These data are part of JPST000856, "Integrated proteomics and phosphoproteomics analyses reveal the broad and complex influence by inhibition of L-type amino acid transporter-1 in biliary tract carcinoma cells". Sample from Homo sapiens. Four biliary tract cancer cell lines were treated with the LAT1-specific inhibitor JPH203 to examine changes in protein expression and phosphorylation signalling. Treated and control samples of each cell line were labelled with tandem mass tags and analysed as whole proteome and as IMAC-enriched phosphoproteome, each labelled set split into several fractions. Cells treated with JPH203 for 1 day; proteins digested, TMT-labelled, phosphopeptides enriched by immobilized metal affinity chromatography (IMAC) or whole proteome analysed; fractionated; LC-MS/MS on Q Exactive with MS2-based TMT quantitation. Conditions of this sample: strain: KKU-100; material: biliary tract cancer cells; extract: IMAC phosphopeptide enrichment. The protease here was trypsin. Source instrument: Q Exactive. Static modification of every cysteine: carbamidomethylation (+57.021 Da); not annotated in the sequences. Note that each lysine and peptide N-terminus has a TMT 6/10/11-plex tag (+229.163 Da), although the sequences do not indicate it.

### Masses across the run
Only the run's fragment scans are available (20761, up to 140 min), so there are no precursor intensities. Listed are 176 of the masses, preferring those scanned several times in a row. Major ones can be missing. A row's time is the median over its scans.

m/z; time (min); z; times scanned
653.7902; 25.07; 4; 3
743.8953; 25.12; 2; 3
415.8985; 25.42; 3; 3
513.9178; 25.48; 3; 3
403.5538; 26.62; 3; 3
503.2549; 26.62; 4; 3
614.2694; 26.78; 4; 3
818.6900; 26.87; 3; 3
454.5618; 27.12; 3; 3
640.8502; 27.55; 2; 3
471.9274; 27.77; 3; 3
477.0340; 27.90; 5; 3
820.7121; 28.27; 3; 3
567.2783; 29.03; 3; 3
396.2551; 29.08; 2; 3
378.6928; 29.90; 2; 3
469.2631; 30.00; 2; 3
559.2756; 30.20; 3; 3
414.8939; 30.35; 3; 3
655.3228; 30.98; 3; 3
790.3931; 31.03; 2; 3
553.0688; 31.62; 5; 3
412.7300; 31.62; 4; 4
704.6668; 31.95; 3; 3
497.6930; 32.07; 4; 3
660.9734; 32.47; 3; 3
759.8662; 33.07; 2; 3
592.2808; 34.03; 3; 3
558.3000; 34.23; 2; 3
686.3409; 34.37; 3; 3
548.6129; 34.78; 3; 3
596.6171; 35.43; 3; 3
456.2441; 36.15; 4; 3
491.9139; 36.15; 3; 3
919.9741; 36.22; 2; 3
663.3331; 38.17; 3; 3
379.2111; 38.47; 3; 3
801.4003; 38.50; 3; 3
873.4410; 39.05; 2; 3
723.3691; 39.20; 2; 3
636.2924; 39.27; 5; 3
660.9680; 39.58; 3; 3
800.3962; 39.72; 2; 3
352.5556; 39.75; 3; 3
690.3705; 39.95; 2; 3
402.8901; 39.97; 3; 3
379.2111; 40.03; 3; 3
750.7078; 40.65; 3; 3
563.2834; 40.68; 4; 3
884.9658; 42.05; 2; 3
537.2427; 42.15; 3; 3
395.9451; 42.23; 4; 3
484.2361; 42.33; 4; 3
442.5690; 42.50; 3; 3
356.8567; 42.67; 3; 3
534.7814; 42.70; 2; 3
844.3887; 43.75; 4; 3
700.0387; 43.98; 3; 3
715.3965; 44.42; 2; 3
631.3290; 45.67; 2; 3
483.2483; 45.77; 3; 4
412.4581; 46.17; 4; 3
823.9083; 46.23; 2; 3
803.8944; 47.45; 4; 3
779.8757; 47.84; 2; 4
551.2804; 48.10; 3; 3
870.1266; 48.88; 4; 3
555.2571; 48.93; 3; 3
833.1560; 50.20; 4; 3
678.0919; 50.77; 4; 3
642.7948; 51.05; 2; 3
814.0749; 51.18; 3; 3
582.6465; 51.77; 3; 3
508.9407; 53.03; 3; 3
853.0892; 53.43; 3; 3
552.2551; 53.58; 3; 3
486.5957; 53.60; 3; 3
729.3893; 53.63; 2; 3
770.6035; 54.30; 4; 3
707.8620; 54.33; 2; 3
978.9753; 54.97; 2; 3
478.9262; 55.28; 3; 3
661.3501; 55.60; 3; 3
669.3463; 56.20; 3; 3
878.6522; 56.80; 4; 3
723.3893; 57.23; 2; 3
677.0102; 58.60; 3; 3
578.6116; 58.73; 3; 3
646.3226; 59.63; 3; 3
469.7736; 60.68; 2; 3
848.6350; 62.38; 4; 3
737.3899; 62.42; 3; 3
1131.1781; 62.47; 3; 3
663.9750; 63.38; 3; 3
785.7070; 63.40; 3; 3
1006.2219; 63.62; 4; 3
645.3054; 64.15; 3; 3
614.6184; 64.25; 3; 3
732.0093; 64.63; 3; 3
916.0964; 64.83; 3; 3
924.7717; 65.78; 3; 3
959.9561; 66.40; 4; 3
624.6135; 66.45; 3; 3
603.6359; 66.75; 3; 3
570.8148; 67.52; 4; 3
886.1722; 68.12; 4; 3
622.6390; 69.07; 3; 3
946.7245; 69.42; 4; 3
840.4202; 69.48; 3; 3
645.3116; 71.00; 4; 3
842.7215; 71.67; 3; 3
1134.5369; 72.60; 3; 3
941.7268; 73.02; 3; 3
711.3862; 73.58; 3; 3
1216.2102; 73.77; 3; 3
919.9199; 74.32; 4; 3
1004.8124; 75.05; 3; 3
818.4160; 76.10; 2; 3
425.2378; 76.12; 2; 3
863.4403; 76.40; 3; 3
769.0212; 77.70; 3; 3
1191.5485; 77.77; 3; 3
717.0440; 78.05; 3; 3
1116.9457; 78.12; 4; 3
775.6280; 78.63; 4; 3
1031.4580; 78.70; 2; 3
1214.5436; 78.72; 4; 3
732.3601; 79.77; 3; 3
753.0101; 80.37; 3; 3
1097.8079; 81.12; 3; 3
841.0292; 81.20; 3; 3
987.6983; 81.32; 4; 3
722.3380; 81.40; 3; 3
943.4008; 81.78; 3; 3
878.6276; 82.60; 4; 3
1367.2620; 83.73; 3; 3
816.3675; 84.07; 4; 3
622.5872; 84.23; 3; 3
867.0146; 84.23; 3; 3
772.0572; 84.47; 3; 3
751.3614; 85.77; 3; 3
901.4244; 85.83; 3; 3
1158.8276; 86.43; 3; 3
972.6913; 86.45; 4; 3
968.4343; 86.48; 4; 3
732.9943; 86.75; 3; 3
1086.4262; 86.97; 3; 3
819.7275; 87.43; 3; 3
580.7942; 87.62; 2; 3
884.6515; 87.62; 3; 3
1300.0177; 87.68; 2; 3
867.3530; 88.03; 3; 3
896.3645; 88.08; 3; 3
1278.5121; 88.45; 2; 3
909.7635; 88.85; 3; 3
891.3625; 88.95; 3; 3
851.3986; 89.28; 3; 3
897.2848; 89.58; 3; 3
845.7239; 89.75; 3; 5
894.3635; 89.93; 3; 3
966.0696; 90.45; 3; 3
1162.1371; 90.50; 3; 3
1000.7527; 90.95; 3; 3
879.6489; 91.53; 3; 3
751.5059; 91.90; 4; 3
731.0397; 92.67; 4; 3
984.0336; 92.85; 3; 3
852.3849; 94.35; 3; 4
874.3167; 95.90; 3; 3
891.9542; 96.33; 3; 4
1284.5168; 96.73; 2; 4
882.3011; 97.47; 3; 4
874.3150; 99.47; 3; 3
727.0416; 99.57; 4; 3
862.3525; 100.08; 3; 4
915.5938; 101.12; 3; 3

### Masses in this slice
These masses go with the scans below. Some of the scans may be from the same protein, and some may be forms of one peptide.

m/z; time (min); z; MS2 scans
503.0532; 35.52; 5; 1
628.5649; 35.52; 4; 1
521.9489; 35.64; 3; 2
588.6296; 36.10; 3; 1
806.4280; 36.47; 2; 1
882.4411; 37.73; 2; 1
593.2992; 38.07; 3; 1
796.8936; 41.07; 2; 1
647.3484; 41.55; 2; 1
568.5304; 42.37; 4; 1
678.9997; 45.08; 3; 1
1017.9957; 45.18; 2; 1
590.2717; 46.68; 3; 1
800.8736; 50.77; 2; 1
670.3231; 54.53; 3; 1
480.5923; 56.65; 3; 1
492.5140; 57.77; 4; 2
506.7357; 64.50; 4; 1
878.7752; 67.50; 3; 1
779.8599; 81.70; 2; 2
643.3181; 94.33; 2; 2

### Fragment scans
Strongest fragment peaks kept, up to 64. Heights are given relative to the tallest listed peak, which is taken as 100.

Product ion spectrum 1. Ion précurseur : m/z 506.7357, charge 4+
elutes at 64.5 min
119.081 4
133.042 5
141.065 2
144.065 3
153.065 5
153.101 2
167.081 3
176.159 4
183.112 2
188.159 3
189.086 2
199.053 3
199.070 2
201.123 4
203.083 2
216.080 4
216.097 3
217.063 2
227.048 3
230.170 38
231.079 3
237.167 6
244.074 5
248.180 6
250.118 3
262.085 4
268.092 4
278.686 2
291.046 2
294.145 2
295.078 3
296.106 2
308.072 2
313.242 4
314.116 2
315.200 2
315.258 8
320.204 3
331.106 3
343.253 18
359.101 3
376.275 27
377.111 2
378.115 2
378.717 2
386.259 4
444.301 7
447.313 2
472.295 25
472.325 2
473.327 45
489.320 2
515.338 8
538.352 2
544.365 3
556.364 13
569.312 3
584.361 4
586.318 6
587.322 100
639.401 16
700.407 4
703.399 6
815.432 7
Hits:
1. LEDLDTCM[Oxidation]M[Oxidation]T[Phospho]PK, 0.99
Identified fragments: y1 at 376.275, y2 at 473.327, y2++ at 237.167, b1 at 343.253, b2 at 472.295, b3 at 587.322, b4 at 700.407, b5 at 815.432, y3-H3PO4 at 556.364, y3-H3PO4++ at 278.686, y4-H3PO4 at 703.399, b3-H2O at 569.312, a1 at 315.258, a2 at 444.301, internal TC-H2O at 244.074, internal TC at 262.085, internal M[Oxidation]M[Oxidation] at 295.078, internal CM[Oxidation] at 308.072, internal DTC-H2O at 359.101, internal DTC at 377.111, immonium C(cam) at 133.042, cleaved tag at 230.170

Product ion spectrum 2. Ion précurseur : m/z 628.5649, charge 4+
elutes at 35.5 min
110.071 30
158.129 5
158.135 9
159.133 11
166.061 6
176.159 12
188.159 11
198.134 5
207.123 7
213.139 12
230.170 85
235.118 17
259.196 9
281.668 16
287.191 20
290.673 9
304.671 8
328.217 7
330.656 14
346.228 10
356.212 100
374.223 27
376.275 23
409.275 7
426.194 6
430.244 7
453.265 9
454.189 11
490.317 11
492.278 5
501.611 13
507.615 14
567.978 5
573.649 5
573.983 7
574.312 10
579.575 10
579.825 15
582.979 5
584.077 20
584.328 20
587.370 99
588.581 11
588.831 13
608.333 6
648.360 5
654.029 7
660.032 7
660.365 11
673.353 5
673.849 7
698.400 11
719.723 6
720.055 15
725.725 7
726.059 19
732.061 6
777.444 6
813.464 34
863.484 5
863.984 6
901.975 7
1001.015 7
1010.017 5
Hits:
1. GS[Phospho]PHSEGGKRS[Phospho]PEPNK, 0.60
2. GSPHS[Phospho]EGGKRS[Phospho]PEPNK, 0.20
3. GS[Phospho]PHS[Phospho]EGGKRSPEPNK, 0.15
The fragments leave the site open.
Identified fragments for the first candidate: y1 at 376.275, y2 at 490.317, y3 at 587.370, y5 at 813.464, b1 at 287.191, b2 at 454.189, y4-H2O at 698.400, y12-H3PO4++ at 863.484, b2-H3PO4 at 356.212, b3-H3PO4 at 453.265, a1 at 259.196, a2 at 426.194, immonium H at 110.071, cleaved tag at 230.170, y12-H3PO4++ 13C at 863.984

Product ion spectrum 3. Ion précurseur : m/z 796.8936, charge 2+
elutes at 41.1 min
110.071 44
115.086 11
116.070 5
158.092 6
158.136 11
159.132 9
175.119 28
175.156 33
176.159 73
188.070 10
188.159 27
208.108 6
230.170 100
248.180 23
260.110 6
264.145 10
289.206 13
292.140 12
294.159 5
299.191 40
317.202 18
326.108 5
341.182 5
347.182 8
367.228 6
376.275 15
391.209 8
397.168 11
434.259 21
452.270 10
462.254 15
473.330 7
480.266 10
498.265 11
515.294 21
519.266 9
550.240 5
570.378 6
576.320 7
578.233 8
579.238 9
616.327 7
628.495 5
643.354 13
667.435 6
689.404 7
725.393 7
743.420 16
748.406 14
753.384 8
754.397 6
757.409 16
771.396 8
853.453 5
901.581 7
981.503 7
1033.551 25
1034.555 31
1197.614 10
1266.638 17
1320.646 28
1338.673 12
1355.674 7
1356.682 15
Hits:
1. S[Phospho]YPGHVQPATAR, 0.99
Identified fragments: y1 at 175.119, y5 at 515.294, y6 at 643.354, y10 at 1033.551, b1 at 397.168, y1-NH3 at 158.092, y5-NH3 at 498.265, y7-NH3 at 725.393, b2-H3PO4 at 462.254, b4-H3PO4 at 616.327, b5-H3PO4 at 753.384, internal PGH at 292.140, internal PATA at 341.182, internal PGHV at 391.209, internal PGHVQ at 519.266, immonium H at 110.071, cleaved tag at 230.170, y10 13C at 1034.555

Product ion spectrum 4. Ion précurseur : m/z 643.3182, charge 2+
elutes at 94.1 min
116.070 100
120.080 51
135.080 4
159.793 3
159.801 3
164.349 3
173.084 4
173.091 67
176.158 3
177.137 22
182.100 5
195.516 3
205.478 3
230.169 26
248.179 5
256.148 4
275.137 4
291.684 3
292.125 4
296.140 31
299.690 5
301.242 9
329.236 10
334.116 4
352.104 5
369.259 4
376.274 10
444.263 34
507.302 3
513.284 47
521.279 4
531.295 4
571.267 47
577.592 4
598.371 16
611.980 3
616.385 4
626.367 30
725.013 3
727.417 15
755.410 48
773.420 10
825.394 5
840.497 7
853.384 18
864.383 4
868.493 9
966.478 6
Hits:
1. VDS[Phospho]IELFGP, 0.99
Identified fragments: y1 at 116.070, y2 at 173.091, b1 at 329.236, b2 at 444.263, b5 at 853.384, b6 at 966.478, b3-H3PO4 at 513.284, b4-H3PO4 at 626.367, b5-H3PO4 at 755.410, b6-H3PO4 at 868.493, a1 at 301.242, a5 at 825.394, immonium F at 120.080, cleaved tag at 230.169

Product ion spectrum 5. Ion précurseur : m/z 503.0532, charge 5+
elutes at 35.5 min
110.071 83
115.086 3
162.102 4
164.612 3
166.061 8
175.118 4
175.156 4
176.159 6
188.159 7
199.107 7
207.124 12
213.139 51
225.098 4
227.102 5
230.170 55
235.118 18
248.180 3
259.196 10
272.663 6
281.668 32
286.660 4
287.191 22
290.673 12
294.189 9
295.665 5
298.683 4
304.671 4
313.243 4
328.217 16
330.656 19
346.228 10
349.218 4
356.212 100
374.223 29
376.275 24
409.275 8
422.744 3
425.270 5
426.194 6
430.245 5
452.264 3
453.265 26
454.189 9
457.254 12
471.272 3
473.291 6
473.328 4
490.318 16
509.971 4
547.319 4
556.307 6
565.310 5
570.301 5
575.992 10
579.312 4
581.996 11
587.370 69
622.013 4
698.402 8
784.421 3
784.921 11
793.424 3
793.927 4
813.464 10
Hits:
1. GS[Phospho]PHSEGGKRS[Phospho]PEPNK, 0.70
2. GS[Phospho]PHS[Phospho]EGGKRSPEPNK, 0.15
3. GSPHS[Phospho]EGGKRS[Phospho]PEPNK, 0.10
The fragments leave the site open.
Identified fragments for the first candidate: y1 at 376.275, y2 at 490.318, y3 at 587.370, y3++ at 294.189, y5 at 813.464, b1 at 287.191, b2 at 454.189, y2-NH3 at 473.291, y4-H2O at 698.402, b2-H3PO4 at 356.212, b3-H3PO4 at 453.265, b4-H3PO4++ at 295.665, a1 at 259.196, a2 at 426.194, internal PE-CO at 199.107, internal PH-CO at 207.124, internal HS at 225.098, internal PE at 227.102, internal PH at 235.118, immonium H at 110.071, cleaved tag at 230.170

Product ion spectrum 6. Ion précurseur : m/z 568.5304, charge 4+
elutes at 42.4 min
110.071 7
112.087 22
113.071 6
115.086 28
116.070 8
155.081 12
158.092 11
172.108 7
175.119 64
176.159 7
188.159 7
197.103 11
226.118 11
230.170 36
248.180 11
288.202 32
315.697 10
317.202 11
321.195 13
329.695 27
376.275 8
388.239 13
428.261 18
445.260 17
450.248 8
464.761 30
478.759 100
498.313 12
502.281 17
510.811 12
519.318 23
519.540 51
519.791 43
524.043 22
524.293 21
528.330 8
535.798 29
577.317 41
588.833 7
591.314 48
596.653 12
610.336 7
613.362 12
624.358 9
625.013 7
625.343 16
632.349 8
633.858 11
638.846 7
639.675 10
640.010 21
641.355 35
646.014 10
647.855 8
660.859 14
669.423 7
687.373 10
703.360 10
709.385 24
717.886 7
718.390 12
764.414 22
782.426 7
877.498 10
Hits:
1. SAGGRPGSGPQLGT[Phospho]GRGT[Phospho]LR, 0.99
Identified fragments: y1 at 175.119, y2 at 288.202, b1 at 317.202, b2 at 388.239, b3 at 445.260, b4 at 502.281, b5++ at 329.695, b8++ at 450.248, b9++ at 478.759, b11++ at 591.314, b12++ at 647.855, y1-NH3 at 158.092, y4-H3PO4 at 428.261, y6-H3PO4++ at 321.195, b5-NH3 at 641.355, b12-H2O++ at 638.846, b14-H3PO4++ at 717.886, immonium R-NH3 at 112.087, cleaved tag at 230.170

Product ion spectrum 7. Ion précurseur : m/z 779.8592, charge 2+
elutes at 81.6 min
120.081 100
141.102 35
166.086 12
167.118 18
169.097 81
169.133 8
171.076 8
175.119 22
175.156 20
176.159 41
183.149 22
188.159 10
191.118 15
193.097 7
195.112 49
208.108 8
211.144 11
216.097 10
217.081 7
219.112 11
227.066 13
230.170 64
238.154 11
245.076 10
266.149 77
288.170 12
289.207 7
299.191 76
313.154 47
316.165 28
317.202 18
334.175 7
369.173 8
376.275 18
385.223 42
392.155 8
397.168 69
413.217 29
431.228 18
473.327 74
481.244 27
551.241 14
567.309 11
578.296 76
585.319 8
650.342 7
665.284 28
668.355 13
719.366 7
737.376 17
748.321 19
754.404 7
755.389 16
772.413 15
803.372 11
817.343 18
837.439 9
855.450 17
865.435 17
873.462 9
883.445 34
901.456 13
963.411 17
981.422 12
Hits:
1. S[Phospho]PGNTSQPPAFF, 0.99
Identified fragments: y1 at 166.086, y2 at 313.154, y4 at 481.244, y5 at 578.296, b1 at 397.168, b3 at 551.241, b4 at 665.284, b7 at 981.422, b4-H3PO4 at 567.309, b5-H3PO4 at 668.355, b5-H2O at 748.321, b6-H3PO4 at 755.389, b7-H3PO4 at 883.445, b7-H2O at 963.411, a1 at 369.173, internal PPA at 266.149, internal PAF at 316.165, internal PPAF at 413.217, immonium F at 120.081, cleaved tag at 230.170

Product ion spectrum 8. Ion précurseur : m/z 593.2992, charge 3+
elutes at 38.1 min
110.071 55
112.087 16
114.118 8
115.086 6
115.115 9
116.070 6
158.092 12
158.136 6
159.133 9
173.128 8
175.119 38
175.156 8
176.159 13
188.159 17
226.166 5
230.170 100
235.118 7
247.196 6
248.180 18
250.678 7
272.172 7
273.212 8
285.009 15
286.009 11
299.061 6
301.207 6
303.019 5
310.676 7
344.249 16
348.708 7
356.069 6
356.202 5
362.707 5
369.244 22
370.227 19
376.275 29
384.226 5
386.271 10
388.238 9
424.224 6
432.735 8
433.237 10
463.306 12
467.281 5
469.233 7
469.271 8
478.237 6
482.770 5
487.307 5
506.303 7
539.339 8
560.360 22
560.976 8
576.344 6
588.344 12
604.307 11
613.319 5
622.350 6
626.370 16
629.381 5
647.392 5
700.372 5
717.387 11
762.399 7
Hits:
1. RHNSAS[Phospho]VENVSLR, 0.90
2. RHNS[Phospho]ASVENVSLR, 0.10
The fragments leave the site open.
Identified fragments for the first candidate: y1 at 175.119, y5 at 588.344, y6 at 717.387, b1 at 386.271, b4++ at 362.707, y1-NH3 at 158.092, b2-NH3 at 506.303, b3-NH3++ at 310.676, b6-H3PO4++ at 432.735, immonium H at 110.071, immonium R-NH3 at 112.087, cleaved tag at 230.170

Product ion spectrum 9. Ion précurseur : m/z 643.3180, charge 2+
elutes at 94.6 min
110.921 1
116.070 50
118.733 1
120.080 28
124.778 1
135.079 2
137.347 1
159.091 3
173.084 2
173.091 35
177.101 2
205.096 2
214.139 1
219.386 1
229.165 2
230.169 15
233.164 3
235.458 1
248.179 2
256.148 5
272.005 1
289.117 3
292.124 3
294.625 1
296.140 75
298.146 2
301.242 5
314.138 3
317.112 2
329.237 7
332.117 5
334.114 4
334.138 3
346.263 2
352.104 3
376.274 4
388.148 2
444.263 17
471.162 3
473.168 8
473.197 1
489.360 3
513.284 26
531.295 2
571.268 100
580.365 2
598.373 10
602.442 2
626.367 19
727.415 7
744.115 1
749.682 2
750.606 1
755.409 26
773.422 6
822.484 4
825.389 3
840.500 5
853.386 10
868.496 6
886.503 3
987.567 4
Same precursor as scan 4. The peaks in common include that scan's b1, b2, b5, y1 and y2.
Hits:
1. VDS[Phospho]IELFGP, 0.99
Identified fragments: y1 at 116.070, y2 at 173.091, b1 at 329.237, b2 at 444.263, b5 at 853.386, b3-H3PO4 at 513.284, b4-H3PO4 at 626.367, b5-H3PO4 at 755.409, b6-H3PO4 at 868.496, a1 at 301.242, a5 at 825.389, internal FG-CO at 177.101, internal FG at 205.096, immonium F at 120.080, cleaved tag at 230.169

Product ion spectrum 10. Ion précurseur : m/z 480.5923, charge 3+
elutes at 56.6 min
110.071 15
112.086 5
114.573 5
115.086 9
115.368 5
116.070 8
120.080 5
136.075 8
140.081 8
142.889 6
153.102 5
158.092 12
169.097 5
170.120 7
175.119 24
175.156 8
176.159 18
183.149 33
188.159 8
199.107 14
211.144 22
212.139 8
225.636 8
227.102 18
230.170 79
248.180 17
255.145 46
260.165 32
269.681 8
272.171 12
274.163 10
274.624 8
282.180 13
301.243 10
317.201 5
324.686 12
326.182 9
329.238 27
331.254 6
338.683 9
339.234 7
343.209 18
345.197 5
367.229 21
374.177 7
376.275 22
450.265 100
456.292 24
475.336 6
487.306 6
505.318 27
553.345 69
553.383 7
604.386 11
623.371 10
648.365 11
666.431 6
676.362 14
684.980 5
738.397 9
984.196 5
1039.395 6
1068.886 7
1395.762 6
Hits:
1. HT[Phospho]PELPLAPR, 0.99
Identified fragments: y1 at 175.119, y2 at 272.171, y3 at 343.209, y4 at 456.292, y5 at 553.345, y6 at 666.431, b1 at 367.229, b2++ at 274.624, y1-NH3 at 158.092, y2-NH3 at 255.145, y3-NH3 at 326.182, b2-H3PO4 at 450.265, b2-H3PO4++ at 225.636, b3-H3PO4++ at 274.163, b4-H3PO4 at 676.362, b4-H3PO4++ at 338.683, a1 at 339.234, internal AP at 169.097, internal LP-CO at 183.149, internal PE-CO at 199.107, internal LP at 211.144, internal PE at 227.102, internal PLA at 282.180, immonium H at 110.071, immonium R-NH3 at 112.086, cleaved tag at 230.170

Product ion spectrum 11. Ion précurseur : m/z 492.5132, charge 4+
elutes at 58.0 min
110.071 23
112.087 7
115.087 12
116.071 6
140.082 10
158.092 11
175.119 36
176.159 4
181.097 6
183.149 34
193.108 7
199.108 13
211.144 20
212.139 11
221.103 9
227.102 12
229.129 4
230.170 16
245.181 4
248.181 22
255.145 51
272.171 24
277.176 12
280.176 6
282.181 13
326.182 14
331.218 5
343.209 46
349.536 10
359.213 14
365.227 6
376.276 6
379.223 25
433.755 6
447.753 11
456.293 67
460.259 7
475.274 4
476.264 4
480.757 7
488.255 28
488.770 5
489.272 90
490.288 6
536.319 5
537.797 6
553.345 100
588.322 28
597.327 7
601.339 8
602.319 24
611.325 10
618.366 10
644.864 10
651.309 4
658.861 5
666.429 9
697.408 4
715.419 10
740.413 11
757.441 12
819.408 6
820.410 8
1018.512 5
Relative to scan 10, this peptide measures about 527.27 Da heavier. Shared peaks include scan 10's y1, y2, y3, y4, y5 and y6.
Hits:
1. EELRHT[Phospho]PELPLAPR, 0.99
Identified fragments: y1 at 175.119, y2 at 272.171, y3 at 343.209, y4 at 456.293, y5 at 553.345, y5++ at 277.176, y6 at 666.429, b1 at 359.213, b2 at 488.255, b3 at 601.339, b4 at 757.441, b4++ at 379.223, b5++ at 447.753, b8++ at 651.309, y1-NH3 at 158.092, y2-NH3 at 255.145, y3-NH3 at 326.182, y5-NH3 at 536.319, b4-NH3 at 740.413, b6-H3PO4++ at 489.272, b7-H3PO4++ at 537.797, b8-H3PO4++ at 602.319, b9-H3PO4++ at 658.861, a1 at 331.218, a2 at 460.259, internal LP-CO at 183.149, internal PE-CO at 199.108, internal LP at 211.144, internal PE at 227.102, internal PLA at 282.181, immonium H at 110.071, immonium R-NH3 at 112.087, cleaved tag at 230.170

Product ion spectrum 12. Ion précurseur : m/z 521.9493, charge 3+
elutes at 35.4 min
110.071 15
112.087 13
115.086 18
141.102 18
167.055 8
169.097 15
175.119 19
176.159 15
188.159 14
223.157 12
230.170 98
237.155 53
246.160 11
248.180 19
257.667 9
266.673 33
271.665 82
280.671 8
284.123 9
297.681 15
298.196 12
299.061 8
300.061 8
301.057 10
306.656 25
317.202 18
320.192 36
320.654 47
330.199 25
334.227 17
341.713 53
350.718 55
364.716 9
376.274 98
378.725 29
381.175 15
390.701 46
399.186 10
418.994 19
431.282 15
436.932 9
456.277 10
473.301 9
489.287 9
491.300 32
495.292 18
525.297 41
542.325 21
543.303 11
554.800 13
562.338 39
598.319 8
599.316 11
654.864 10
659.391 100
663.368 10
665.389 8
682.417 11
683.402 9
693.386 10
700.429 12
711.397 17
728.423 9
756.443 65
Hits:
1. SRS[Phospho]PAPPADK, 0.99
Identified fragments: y1 at 376.274, y2 at 491.300, y3 at 562.338, y4 at 659.391, y4++ at 330.199, y5 at 756.443, y5++ at 378.725, b1 at 317.202, b2 at 473.301, b2++ at 237.155, b3++ at 320.654, b2-NH3 at 456.277, b3-H3PO4 at 542.325, b3-H3PO4++ at 271.665, b4-H3PO4++ at 320.192, p-H3PO4+++ at 489.287, internal PA-CO at 141.102, internal PA at 169.097, internal PAD at 284.123, internal PPAD at 381.175, immonium R-NH3 at 112.087, cleaved tag at 230.170

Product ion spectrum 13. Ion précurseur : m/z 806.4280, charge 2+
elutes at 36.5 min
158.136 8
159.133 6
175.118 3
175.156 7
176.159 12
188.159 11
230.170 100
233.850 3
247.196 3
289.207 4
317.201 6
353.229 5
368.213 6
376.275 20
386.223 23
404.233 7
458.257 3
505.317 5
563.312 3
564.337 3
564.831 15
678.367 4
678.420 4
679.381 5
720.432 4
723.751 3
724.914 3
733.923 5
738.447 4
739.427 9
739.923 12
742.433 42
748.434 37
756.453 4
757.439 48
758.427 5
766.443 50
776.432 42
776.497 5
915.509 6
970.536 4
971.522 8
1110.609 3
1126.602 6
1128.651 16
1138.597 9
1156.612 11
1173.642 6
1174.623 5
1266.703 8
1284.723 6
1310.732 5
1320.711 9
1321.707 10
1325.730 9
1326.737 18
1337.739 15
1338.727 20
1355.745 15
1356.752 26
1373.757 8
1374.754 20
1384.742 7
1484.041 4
Hits:
1. SS[Phospho]PVRPSSEK, 0.99
Identified fragments: y1 at 376.275, y2 at 505.317, y4 at 679.381, y5 at 776.432, y8 at 1128.651, y8++ at 564.831, b1 at 317.201, y5-H2O at 758.427, y6-NH3 at 915.509, y6-NH3++ at 458.257, b2-H3PO4 at 386.223, b5-H3PO4 at 738.447, b9-H3PO4 at 1138.597, a1 at 289.207, p-H3PO4++ at 757.439, internal PVR at 353.229, cleaved tag at 230.170

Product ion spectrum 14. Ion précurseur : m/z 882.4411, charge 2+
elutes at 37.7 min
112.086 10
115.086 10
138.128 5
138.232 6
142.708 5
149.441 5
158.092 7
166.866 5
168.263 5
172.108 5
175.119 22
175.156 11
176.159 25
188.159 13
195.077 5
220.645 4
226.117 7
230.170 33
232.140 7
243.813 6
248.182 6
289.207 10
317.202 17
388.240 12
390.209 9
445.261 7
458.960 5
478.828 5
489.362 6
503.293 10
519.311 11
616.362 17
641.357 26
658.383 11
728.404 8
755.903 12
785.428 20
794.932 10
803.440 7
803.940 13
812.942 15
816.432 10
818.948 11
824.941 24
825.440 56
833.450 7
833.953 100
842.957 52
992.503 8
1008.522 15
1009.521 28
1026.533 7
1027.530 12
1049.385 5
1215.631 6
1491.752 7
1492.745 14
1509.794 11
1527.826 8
Compared with scan 6, the neutral mass is about 507.22 Da lighter. Shared peaks include that scan's b1, b2, b3 and y1.
Hits:
1. SAGGRPGS[Phospho]GPQLGTGR, 0.99
Identified fragments: y1 at 175.119, y2 at 232.140, y4 at 390.209, y5 at 503.293, y7 at 728.404, y8 at 785.428, b1 at 317.202, b2 at 388.240, b3 at 445.261, b5 at 658.383, y1-NH3 at 158.092, y11-H3PO4 at 1008.522, b5-NH3 at 641.357, a1 at 289.207, p-H3PO4++ at 833.450, immonium R-NH3 at 112.086, cleaved tag at 230.170

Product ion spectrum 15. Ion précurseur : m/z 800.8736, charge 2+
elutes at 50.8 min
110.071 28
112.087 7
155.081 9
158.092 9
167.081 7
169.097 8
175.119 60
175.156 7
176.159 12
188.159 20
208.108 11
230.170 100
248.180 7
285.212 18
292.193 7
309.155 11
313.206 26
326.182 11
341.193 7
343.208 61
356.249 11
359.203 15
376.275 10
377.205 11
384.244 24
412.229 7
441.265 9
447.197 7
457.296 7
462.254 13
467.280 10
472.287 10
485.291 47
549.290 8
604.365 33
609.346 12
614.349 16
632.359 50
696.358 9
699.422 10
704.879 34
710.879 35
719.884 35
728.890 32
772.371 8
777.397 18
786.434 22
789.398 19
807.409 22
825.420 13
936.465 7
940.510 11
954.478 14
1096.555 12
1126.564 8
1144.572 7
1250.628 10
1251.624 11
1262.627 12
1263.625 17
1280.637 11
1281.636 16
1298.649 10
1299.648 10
Hits:
1. M[Oxidation]ATFPGPGSS[Phospho]PAR, 0.95
Identified fragments: y1 at 175.119, y3 at 343.208, b1 at 377.205, b3 at 549.290, b4 at 696.358, y1-NH3 at 158.092, y3-NH3 at 326.182, y4-H3PO4 at 412.229, y9-H3PO4 at 807.409, y10-H3PO4 at 954.478, y12-H3PO4 at 1126.564, b2-CH4SO at 384.244, b3-CH4SO at 485.291, b4-CH4SO at 632.359, b6-CH4SO at 786.434, b8-CH4SO at 940.510, immonium R-NH3 at 112.087, cleaved tag at 230.170

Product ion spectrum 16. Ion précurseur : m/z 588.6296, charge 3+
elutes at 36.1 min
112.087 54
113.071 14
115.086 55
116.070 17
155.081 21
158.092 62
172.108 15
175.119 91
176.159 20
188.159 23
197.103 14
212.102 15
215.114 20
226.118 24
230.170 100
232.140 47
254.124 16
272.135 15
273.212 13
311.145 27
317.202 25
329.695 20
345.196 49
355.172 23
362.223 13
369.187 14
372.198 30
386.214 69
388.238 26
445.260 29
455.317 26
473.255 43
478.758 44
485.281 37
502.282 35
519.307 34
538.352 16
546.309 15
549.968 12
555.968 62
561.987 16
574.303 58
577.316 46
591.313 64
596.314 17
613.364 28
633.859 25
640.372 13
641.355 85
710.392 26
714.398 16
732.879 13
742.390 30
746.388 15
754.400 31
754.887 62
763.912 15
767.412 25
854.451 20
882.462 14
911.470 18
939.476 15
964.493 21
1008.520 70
Same neutral mass as scan 14, in a different charge state, but 2 min earlier. A modification may sit on another residue here, which would move the fragments between the two sites. Shared peaks include that scan's b1, b2, b3, y1 and y2.
Hits:
1. SAGGRPGSGPQLGT[Phospho]GR, 0.99
Identified fragments: y1 at 175.119, y2 at 232.140, b1 at 317.202, b2 at 388.238, b3 at 445.260, b4 at 502.282, b5++ at 329.695, b9++ at 478.758, b11++ at 591.313, y1-NH3 at 158.092, y2-NH3 at 215.114, y4-H3PO4 at 372.198, y5-H3PO4 at 485.281, y7-H3PO4 at 710.392, y8-H3PO4 at 767.412, y9-H3PO4 at 854.451, y10-H3PO4 at 911.470, y11-H3PO4 at 1008.520, b5-H2O at 640.372, b5-NH3 at 641.355, b8-NH3 at 882.462, b9-NH3 at 939.476, b15-H3PO4++ at 746.388, p-H3PO4+++ at 555.968, internal PG at 155.081, internal PQ at 226.118, immonium R-NH3 at 112.087, cleaved tag at 230.170

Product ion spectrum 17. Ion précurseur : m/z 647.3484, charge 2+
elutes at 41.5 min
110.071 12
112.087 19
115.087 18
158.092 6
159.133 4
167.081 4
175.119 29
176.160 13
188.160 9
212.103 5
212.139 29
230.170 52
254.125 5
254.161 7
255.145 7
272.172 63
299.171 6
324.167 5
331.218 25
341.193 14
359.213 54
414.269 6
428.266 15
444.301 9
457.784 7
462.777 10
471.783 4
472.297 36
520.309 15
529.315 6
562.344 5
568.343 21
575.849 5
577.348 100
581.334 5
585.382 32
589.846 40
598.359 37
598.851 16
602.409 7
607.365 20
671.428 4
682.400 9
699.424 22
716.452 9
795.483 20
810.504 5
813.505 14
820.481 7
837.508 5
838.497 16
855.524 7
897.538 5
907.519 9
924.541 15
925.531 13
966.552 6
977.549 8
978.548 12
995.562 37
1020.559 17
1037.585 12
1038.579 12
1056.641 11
Hits:
1. EILNRS[Phospho]PR, 0.99
Identified fragments: y1 at 175.119, y2 at 272.172, b1 at 359.213, b2 at 472.297, b3 at 585.382, b4 at 699.424, b5 at 855.524, b5++ at 428.266, y1-NH3 at 158.092, y2-H2O at 254.161, y2-NH3 at 255.145, y3-H3PO4 at 341.193, b4-NH3 at 682.400, b5-H2O at 837.508, b5-NH3 at 838.497, b6-H3PO4 at 924.541, b6-H3PO4++ at 462.777, a1 at 331.218, a2 at 444.301, a4 at 671.428, p-H3PO4++ at 598.359, immonium R-NH3 at 112.087, cleaved tag at 230.170

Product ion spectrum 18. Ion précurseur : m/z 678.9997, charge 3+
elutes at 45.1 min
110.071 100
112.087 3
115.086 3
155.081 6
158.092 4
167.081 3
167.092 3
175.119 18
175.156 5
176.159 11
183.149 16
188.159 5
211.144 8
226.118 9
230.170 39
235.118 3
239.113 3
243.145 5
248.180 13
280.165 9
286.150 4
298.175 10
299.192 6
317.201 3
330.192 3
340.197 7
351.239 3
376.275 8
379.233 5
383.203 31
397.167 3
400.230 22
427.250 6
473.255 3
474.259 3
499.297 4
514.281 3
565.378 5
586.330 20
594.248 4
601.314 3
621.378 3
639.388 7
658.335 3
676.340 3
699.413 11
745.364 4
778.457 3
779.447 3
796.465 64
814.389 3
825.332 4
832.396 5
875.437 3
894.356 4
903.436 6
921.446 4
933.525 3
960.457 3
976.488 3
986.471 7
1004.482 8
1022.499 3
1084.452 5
Hits:
1. S[Phospho]QSSGSSATHPISVPGAR, 0.85
2. SQS[Phospho]SGSSATHPISVPGAR, 0.10
The fragments leave the site open.
Identified fragments for the first candidate: y1 at 175.119, y4 at 400.230, y5 at 499.297, y6 at 586.330, y7 at 699.413, y8 at 796.465, y9 at 933.525, b1 at 397.167, y1-NH3 at 158.092, y3-NH3 at 286.150, y4-NH3 at 383.203, y8-H2O at 778.457, y8-NH3 at 779.447, b2-H3PO4 at 427.250, b3-H3PO4 at 514.281, b3-H2O at 594.248, b4-H3PO4 at 601.314, b5-H3PO4 at 658.335, b6-H3PO4 at 745.364, b6-H2O at 825.332, b7-H3PO4 at 832.396, b8-H3PO4 at 903.436, b9-H3PO4 at 1004.482, b9-H2O at 1084.452, b12-H3PO4++ at 676.340, internal PG at 155.081, internal PI-CO at 183.149, internal PI at 211.144, internal PGA at 226.118, internal HP at 235.118, internal TH at 239.113, internal PIS-H2O at 280.165, internal PIS at 298.175, immonium H at 110.071, immonium R-NH3 at 112.087, cleaved tag at 230.170

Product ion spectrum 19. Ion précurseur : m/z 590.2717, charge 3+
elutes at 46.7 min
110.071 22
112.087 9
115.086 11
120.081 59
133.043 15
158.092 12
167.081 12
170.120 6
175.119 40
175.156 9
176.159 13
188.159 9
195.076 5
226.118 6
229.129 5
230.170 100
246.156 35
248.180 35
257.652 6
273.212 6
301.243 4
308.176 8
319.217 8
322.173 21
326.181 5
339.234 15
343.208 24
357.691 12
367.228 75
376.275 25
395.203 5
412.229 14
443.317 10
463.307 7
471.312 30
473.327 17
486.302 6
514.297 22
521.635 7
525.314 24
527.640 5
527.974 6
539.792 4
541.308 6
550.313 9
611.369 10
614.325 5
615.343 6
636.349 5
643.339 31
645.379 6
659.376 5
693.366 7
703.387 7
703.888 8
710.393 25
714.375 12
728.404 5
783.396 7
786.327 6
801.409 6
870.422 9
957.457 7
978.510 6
Hits:
1. HFEASCGQLS[Phospho]PAR, 0.99
Identified fragments: y1 at 175.119, y2 at 246.156, y3 at 343.208, b1 at 367.228, b2 at 514.297, b2++ at 257.652, b3 at 643.339, b3++ at 322.173, b4 at 714.375, b4++ at 357.691, b5 at 801.409, y1-NH3 at 158.092, y2-NH3 at 229.129, y3-NH3 at 326.181, y4-H3PO4 at 412.229, y5-H3PO4 at 525.314, y7-H3PO4 at 710.393, y8-H3PO4 at 870.422, y9-H3PO4 at 957.457, b5-H2O at 783.396, a1 at 339.234, a2 at 486.302, a3 at 615.343, immonium H at 110.071, immonium R-NH3 at 112.087, immonium F at 120.081, immonium C(cam) at 133.043, cleaved tag at 230.170

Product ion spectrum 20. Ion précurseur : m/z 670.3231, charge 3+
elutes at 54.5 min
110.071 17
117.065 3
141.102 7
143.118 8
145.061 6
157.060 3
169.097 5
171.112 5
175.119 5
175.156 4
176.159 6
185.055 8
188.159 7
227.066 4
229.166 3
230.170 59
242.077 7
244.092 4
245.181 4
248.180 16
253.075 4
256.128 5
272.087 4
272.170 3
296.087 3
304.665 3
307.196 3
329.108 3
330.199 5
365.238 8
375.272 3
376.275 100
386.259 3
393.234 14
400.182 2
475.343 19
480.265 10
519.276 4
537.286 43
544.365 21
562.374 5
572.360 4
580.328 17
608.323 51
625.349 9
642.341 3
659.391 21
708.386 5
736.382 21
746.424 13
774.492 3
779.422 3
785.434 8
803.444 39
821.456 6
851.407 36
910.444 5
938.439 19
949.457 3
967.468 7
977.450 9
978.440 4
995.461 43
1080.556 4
Hits:
1. YSGAQDSGIGSDS[Phospho]VK, 0.95
Identified fragments: y1 at 376.275, y2 at 475.343, y3 at 642.341, b1 at 393.234, b2 at 480.265, b3 at 537.286, b4 at 608.323, b5 at 736.382, b6 at 851.407, b7 at 938.439, b8 at 995.461, y3-H3PO4 at 544.365, y4-H3PO4 at 659.391, y4-H3PO4++ at 330.199, y5-H3PO4 at 746.424, y6-H3PO4 at 803.444, b3-H2O at 519.276, b8-H2O at 977.450, b8-NH3 at 978.440, a1 at 365.238, a4 at 580.328, a5 at 708.386, a7 at 910.444, a8 at 967.468, internal SG-CO at 117.065, internal GI-CO at 143.118, internal SG at 145.061, internal GI at 171.112, internal QD at 244.092, cleaved tag at 230.170

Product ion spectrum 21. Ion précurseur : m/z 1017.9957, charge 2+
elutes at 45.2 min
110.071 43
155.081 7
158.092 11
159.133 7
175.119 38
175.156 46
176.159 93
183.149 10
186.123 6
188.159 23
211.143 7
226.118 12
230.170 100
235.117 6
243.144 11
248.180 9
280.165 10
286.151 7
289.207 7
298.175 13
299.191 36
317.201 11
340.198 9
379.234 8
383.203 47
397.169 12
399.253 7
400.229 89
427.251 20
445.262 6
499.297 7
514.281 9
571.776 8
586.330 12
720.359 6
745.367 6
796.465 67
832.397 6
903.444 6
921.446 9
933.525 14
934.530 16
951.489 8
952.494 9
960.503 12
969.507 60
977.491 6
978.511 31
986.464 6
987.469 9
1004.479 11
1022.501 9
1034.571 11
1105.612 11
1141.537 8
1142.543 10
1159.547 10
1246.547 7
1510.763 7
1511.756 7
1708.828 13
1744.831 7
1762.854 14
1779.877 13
Same neutral mass as scan 18, in a different charge state and at about the same time. Shared peaks include scan 18's b1, y1, y4, y5, y6, y8 and y9.
Hits:
1. S[Phospho]QSSGSSATHPISVPGAR, 0.90
2. SQS[Phospho]SGSSATHPISVPGAR, 0.05
The fragments leave the site open.
Identified fragments for the first candidate: y1 at 175.119, y4 at 400.229, y5 at 499.297, y6 at 586.330, y8 at 796.465, y9 at 933.525, y10 at 1034.571, y11 at 1105.612, y16 at 1510.763, b1 at 397.169, y1-NH3 at 158.092, y3-NH3 at 286.151, y4-NH3 at 383.203, b2-H3PO4 at 427.251, b3-H3PO4 at 514.281, b6-H3PO4 at 745.367, b7-H3PO4 at 832.397, b8-H3PO4 at 903.444, b9-H3PO4 at 1004.479, b10-H3PO4 at 1141.537, internal PGA at 226.118, internal PIS-H2O at 280.165, internal PIS at 298.175, immonium H at 110.071, cleaved tag at 230.170, y9 13C at 934.530, b10-H3PO4 13C at 1142.543, y16 13C at 1511.756

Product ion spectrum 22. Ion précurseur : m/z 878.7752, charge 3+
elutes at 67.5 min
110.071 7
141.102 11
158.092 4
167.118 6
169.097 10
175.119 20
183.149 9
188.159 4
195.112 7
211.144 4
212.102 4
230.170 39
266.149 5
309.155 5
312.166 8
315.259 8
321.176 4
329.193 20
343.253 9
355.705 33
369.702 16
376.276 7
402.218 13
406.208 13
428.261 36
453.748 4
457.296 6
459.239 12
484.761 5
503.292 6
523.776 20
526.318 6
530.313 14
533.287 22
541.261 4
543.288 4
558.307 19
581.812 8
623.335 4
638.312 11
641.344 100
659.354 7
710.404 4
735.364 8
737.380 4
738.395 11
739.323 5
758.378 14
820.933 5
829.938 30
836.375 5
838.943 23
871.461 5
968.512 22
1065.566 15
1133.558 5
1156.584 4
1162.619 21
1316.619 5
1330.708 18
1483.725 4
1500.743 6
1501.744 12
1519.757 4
Hits:
1. GDGVT[Phospho]PPAGTAAPAPPPLSQDVPGR, 0.99
Identified fragments: y1 at 175.119, y3 at 329.193, y4 at 428.261, y5 at 543.288, y7 at 758.378, y8 at 871.461, y9 at 968.512, y9++ at 484.761, y10 at 1065.566, y10++ at 533.287, y11 at 1162.619, y11++ at 581.812, y13 at 1330.708, b2 at 402.218, b3 at 459.239, b4 at 558.307, b5 at 739.323, b6 at 836.375, y1-NH3 at 158.092, y3-NH3 at 312.166, b5-H3PO4 at 641.344, b6-H3PO4 at 738.395, a4 at 530.313, internal PA-CO at 141.102, internal PP-CO at 167.118, internal PA at 169.097, internal PL-CO at 183.149, internal PP at 195.112, internal PL at 211.144, internal PPA at 266.149, internal PLSQD at 541.261, internal PPLSQD at 638.312, cleaved tag at 230.170

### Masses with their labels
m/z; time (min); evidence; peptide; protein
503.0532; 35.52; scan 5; GS[Phospho]PHSEGGKRS[Phospho]PEPNK (site uncertain); NCOR2
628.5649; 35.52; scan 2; GS[Phospho]PHSEGGKRS[Phospho]PEPNK (site uncertain); NCOR2
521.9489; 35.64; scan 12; SRS[Phospho]PAPPADK; NCOR2
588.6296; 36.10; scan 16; SAGGRPGSGPQLGT[Phospho]GR; GIPC1
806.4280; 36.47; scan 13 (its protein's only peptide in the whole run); SS[Phospho]PVRPSSEK; KDM5B (rests on one peptide)
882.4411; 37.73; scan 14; SAGGRPGS[Phospho]GPQLGTGR; GIPC1
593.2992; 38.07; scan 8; RHNSAS[Phospho]VENVSLR (site uncertain); IRS2
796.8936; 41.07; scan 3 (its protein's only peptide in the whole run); S[Phospho]YPGHVQPATAR; HOOK3 (rests on one peptide)
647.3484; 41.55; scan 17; EILNRS[Phospho]PR; CANX
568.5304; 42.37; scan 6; SAGGRPGSGPQLGT[Phospho]GRGT[Phospho]LR; GIPC1
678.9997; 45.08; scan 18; S[Phospho]QSSGSSATHPISVPGAR (site uncertain); IRS2
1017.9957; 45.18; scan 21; S[Phospho]QSSGSSATHPISVPGAR (site uncertain); IRS2
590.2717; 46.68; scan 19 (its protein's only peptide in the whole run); HFEASCGQLS[Phospho]PAR; TEPSIN (or a close relative) (rests on one peptide)
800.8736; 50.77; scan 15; M[Oxidation]ATFPGPGSS[Phospho]PAR; IRAK2
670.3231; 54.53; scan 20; YSGAQDSGIGSDS[Phospho]VK; VPS13B
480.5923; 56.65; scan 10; HT[Phospho]PELPLAPR; NCOR2
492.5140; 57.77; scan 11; EELRHT[Phospho]PELPLAPR; NCOR2
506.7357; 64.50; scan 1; LEDLDTCM[Oxidation]M[Oxidation]T[Phospho]PK; CARMIL1
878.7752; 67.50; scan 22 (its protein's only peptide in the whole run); GDGVT[Phospho]PPAGTAAPAPPPLSQDVPGR; EHMT2 (rests on one peptide)
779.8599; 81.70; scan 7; S[Phospho]PGNTSQPPAFF; NCOR2
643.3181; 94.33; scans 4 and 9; VDS[Phospho]IELFGP; IRAK2

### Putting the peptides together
- Scans 2, 5, 7, 10, 11 and 12: 5 peptides of Nuclear receptor corepressor 2 (NCOR2, Q9Y618). These scans cover residues 1023-1032, 1431-1444, 2193-2208 and 2258-2269 of its 2514 residues.
- Scans 4, 9 and 15: 2 peptides of Interleukin-1 receptor-associated kinase-like 2 (IRAK2, O43187). These scans cover residues 135-147 and 617-625 of its 625 residues.
- Scans 6, 14 and 16: 2 peptides of PDZ domain-containing protein GIPC1 (GIPC1, O14908). These scans cover residues 225-244 of its 333 residues.
- Scans 8, 18 and 21: 2 peptides of Insulin receptor substrate 2 (IRS2, Q9Y4H2). These scans cover residues 306-323 and 1171-1183 of its 1338 residues.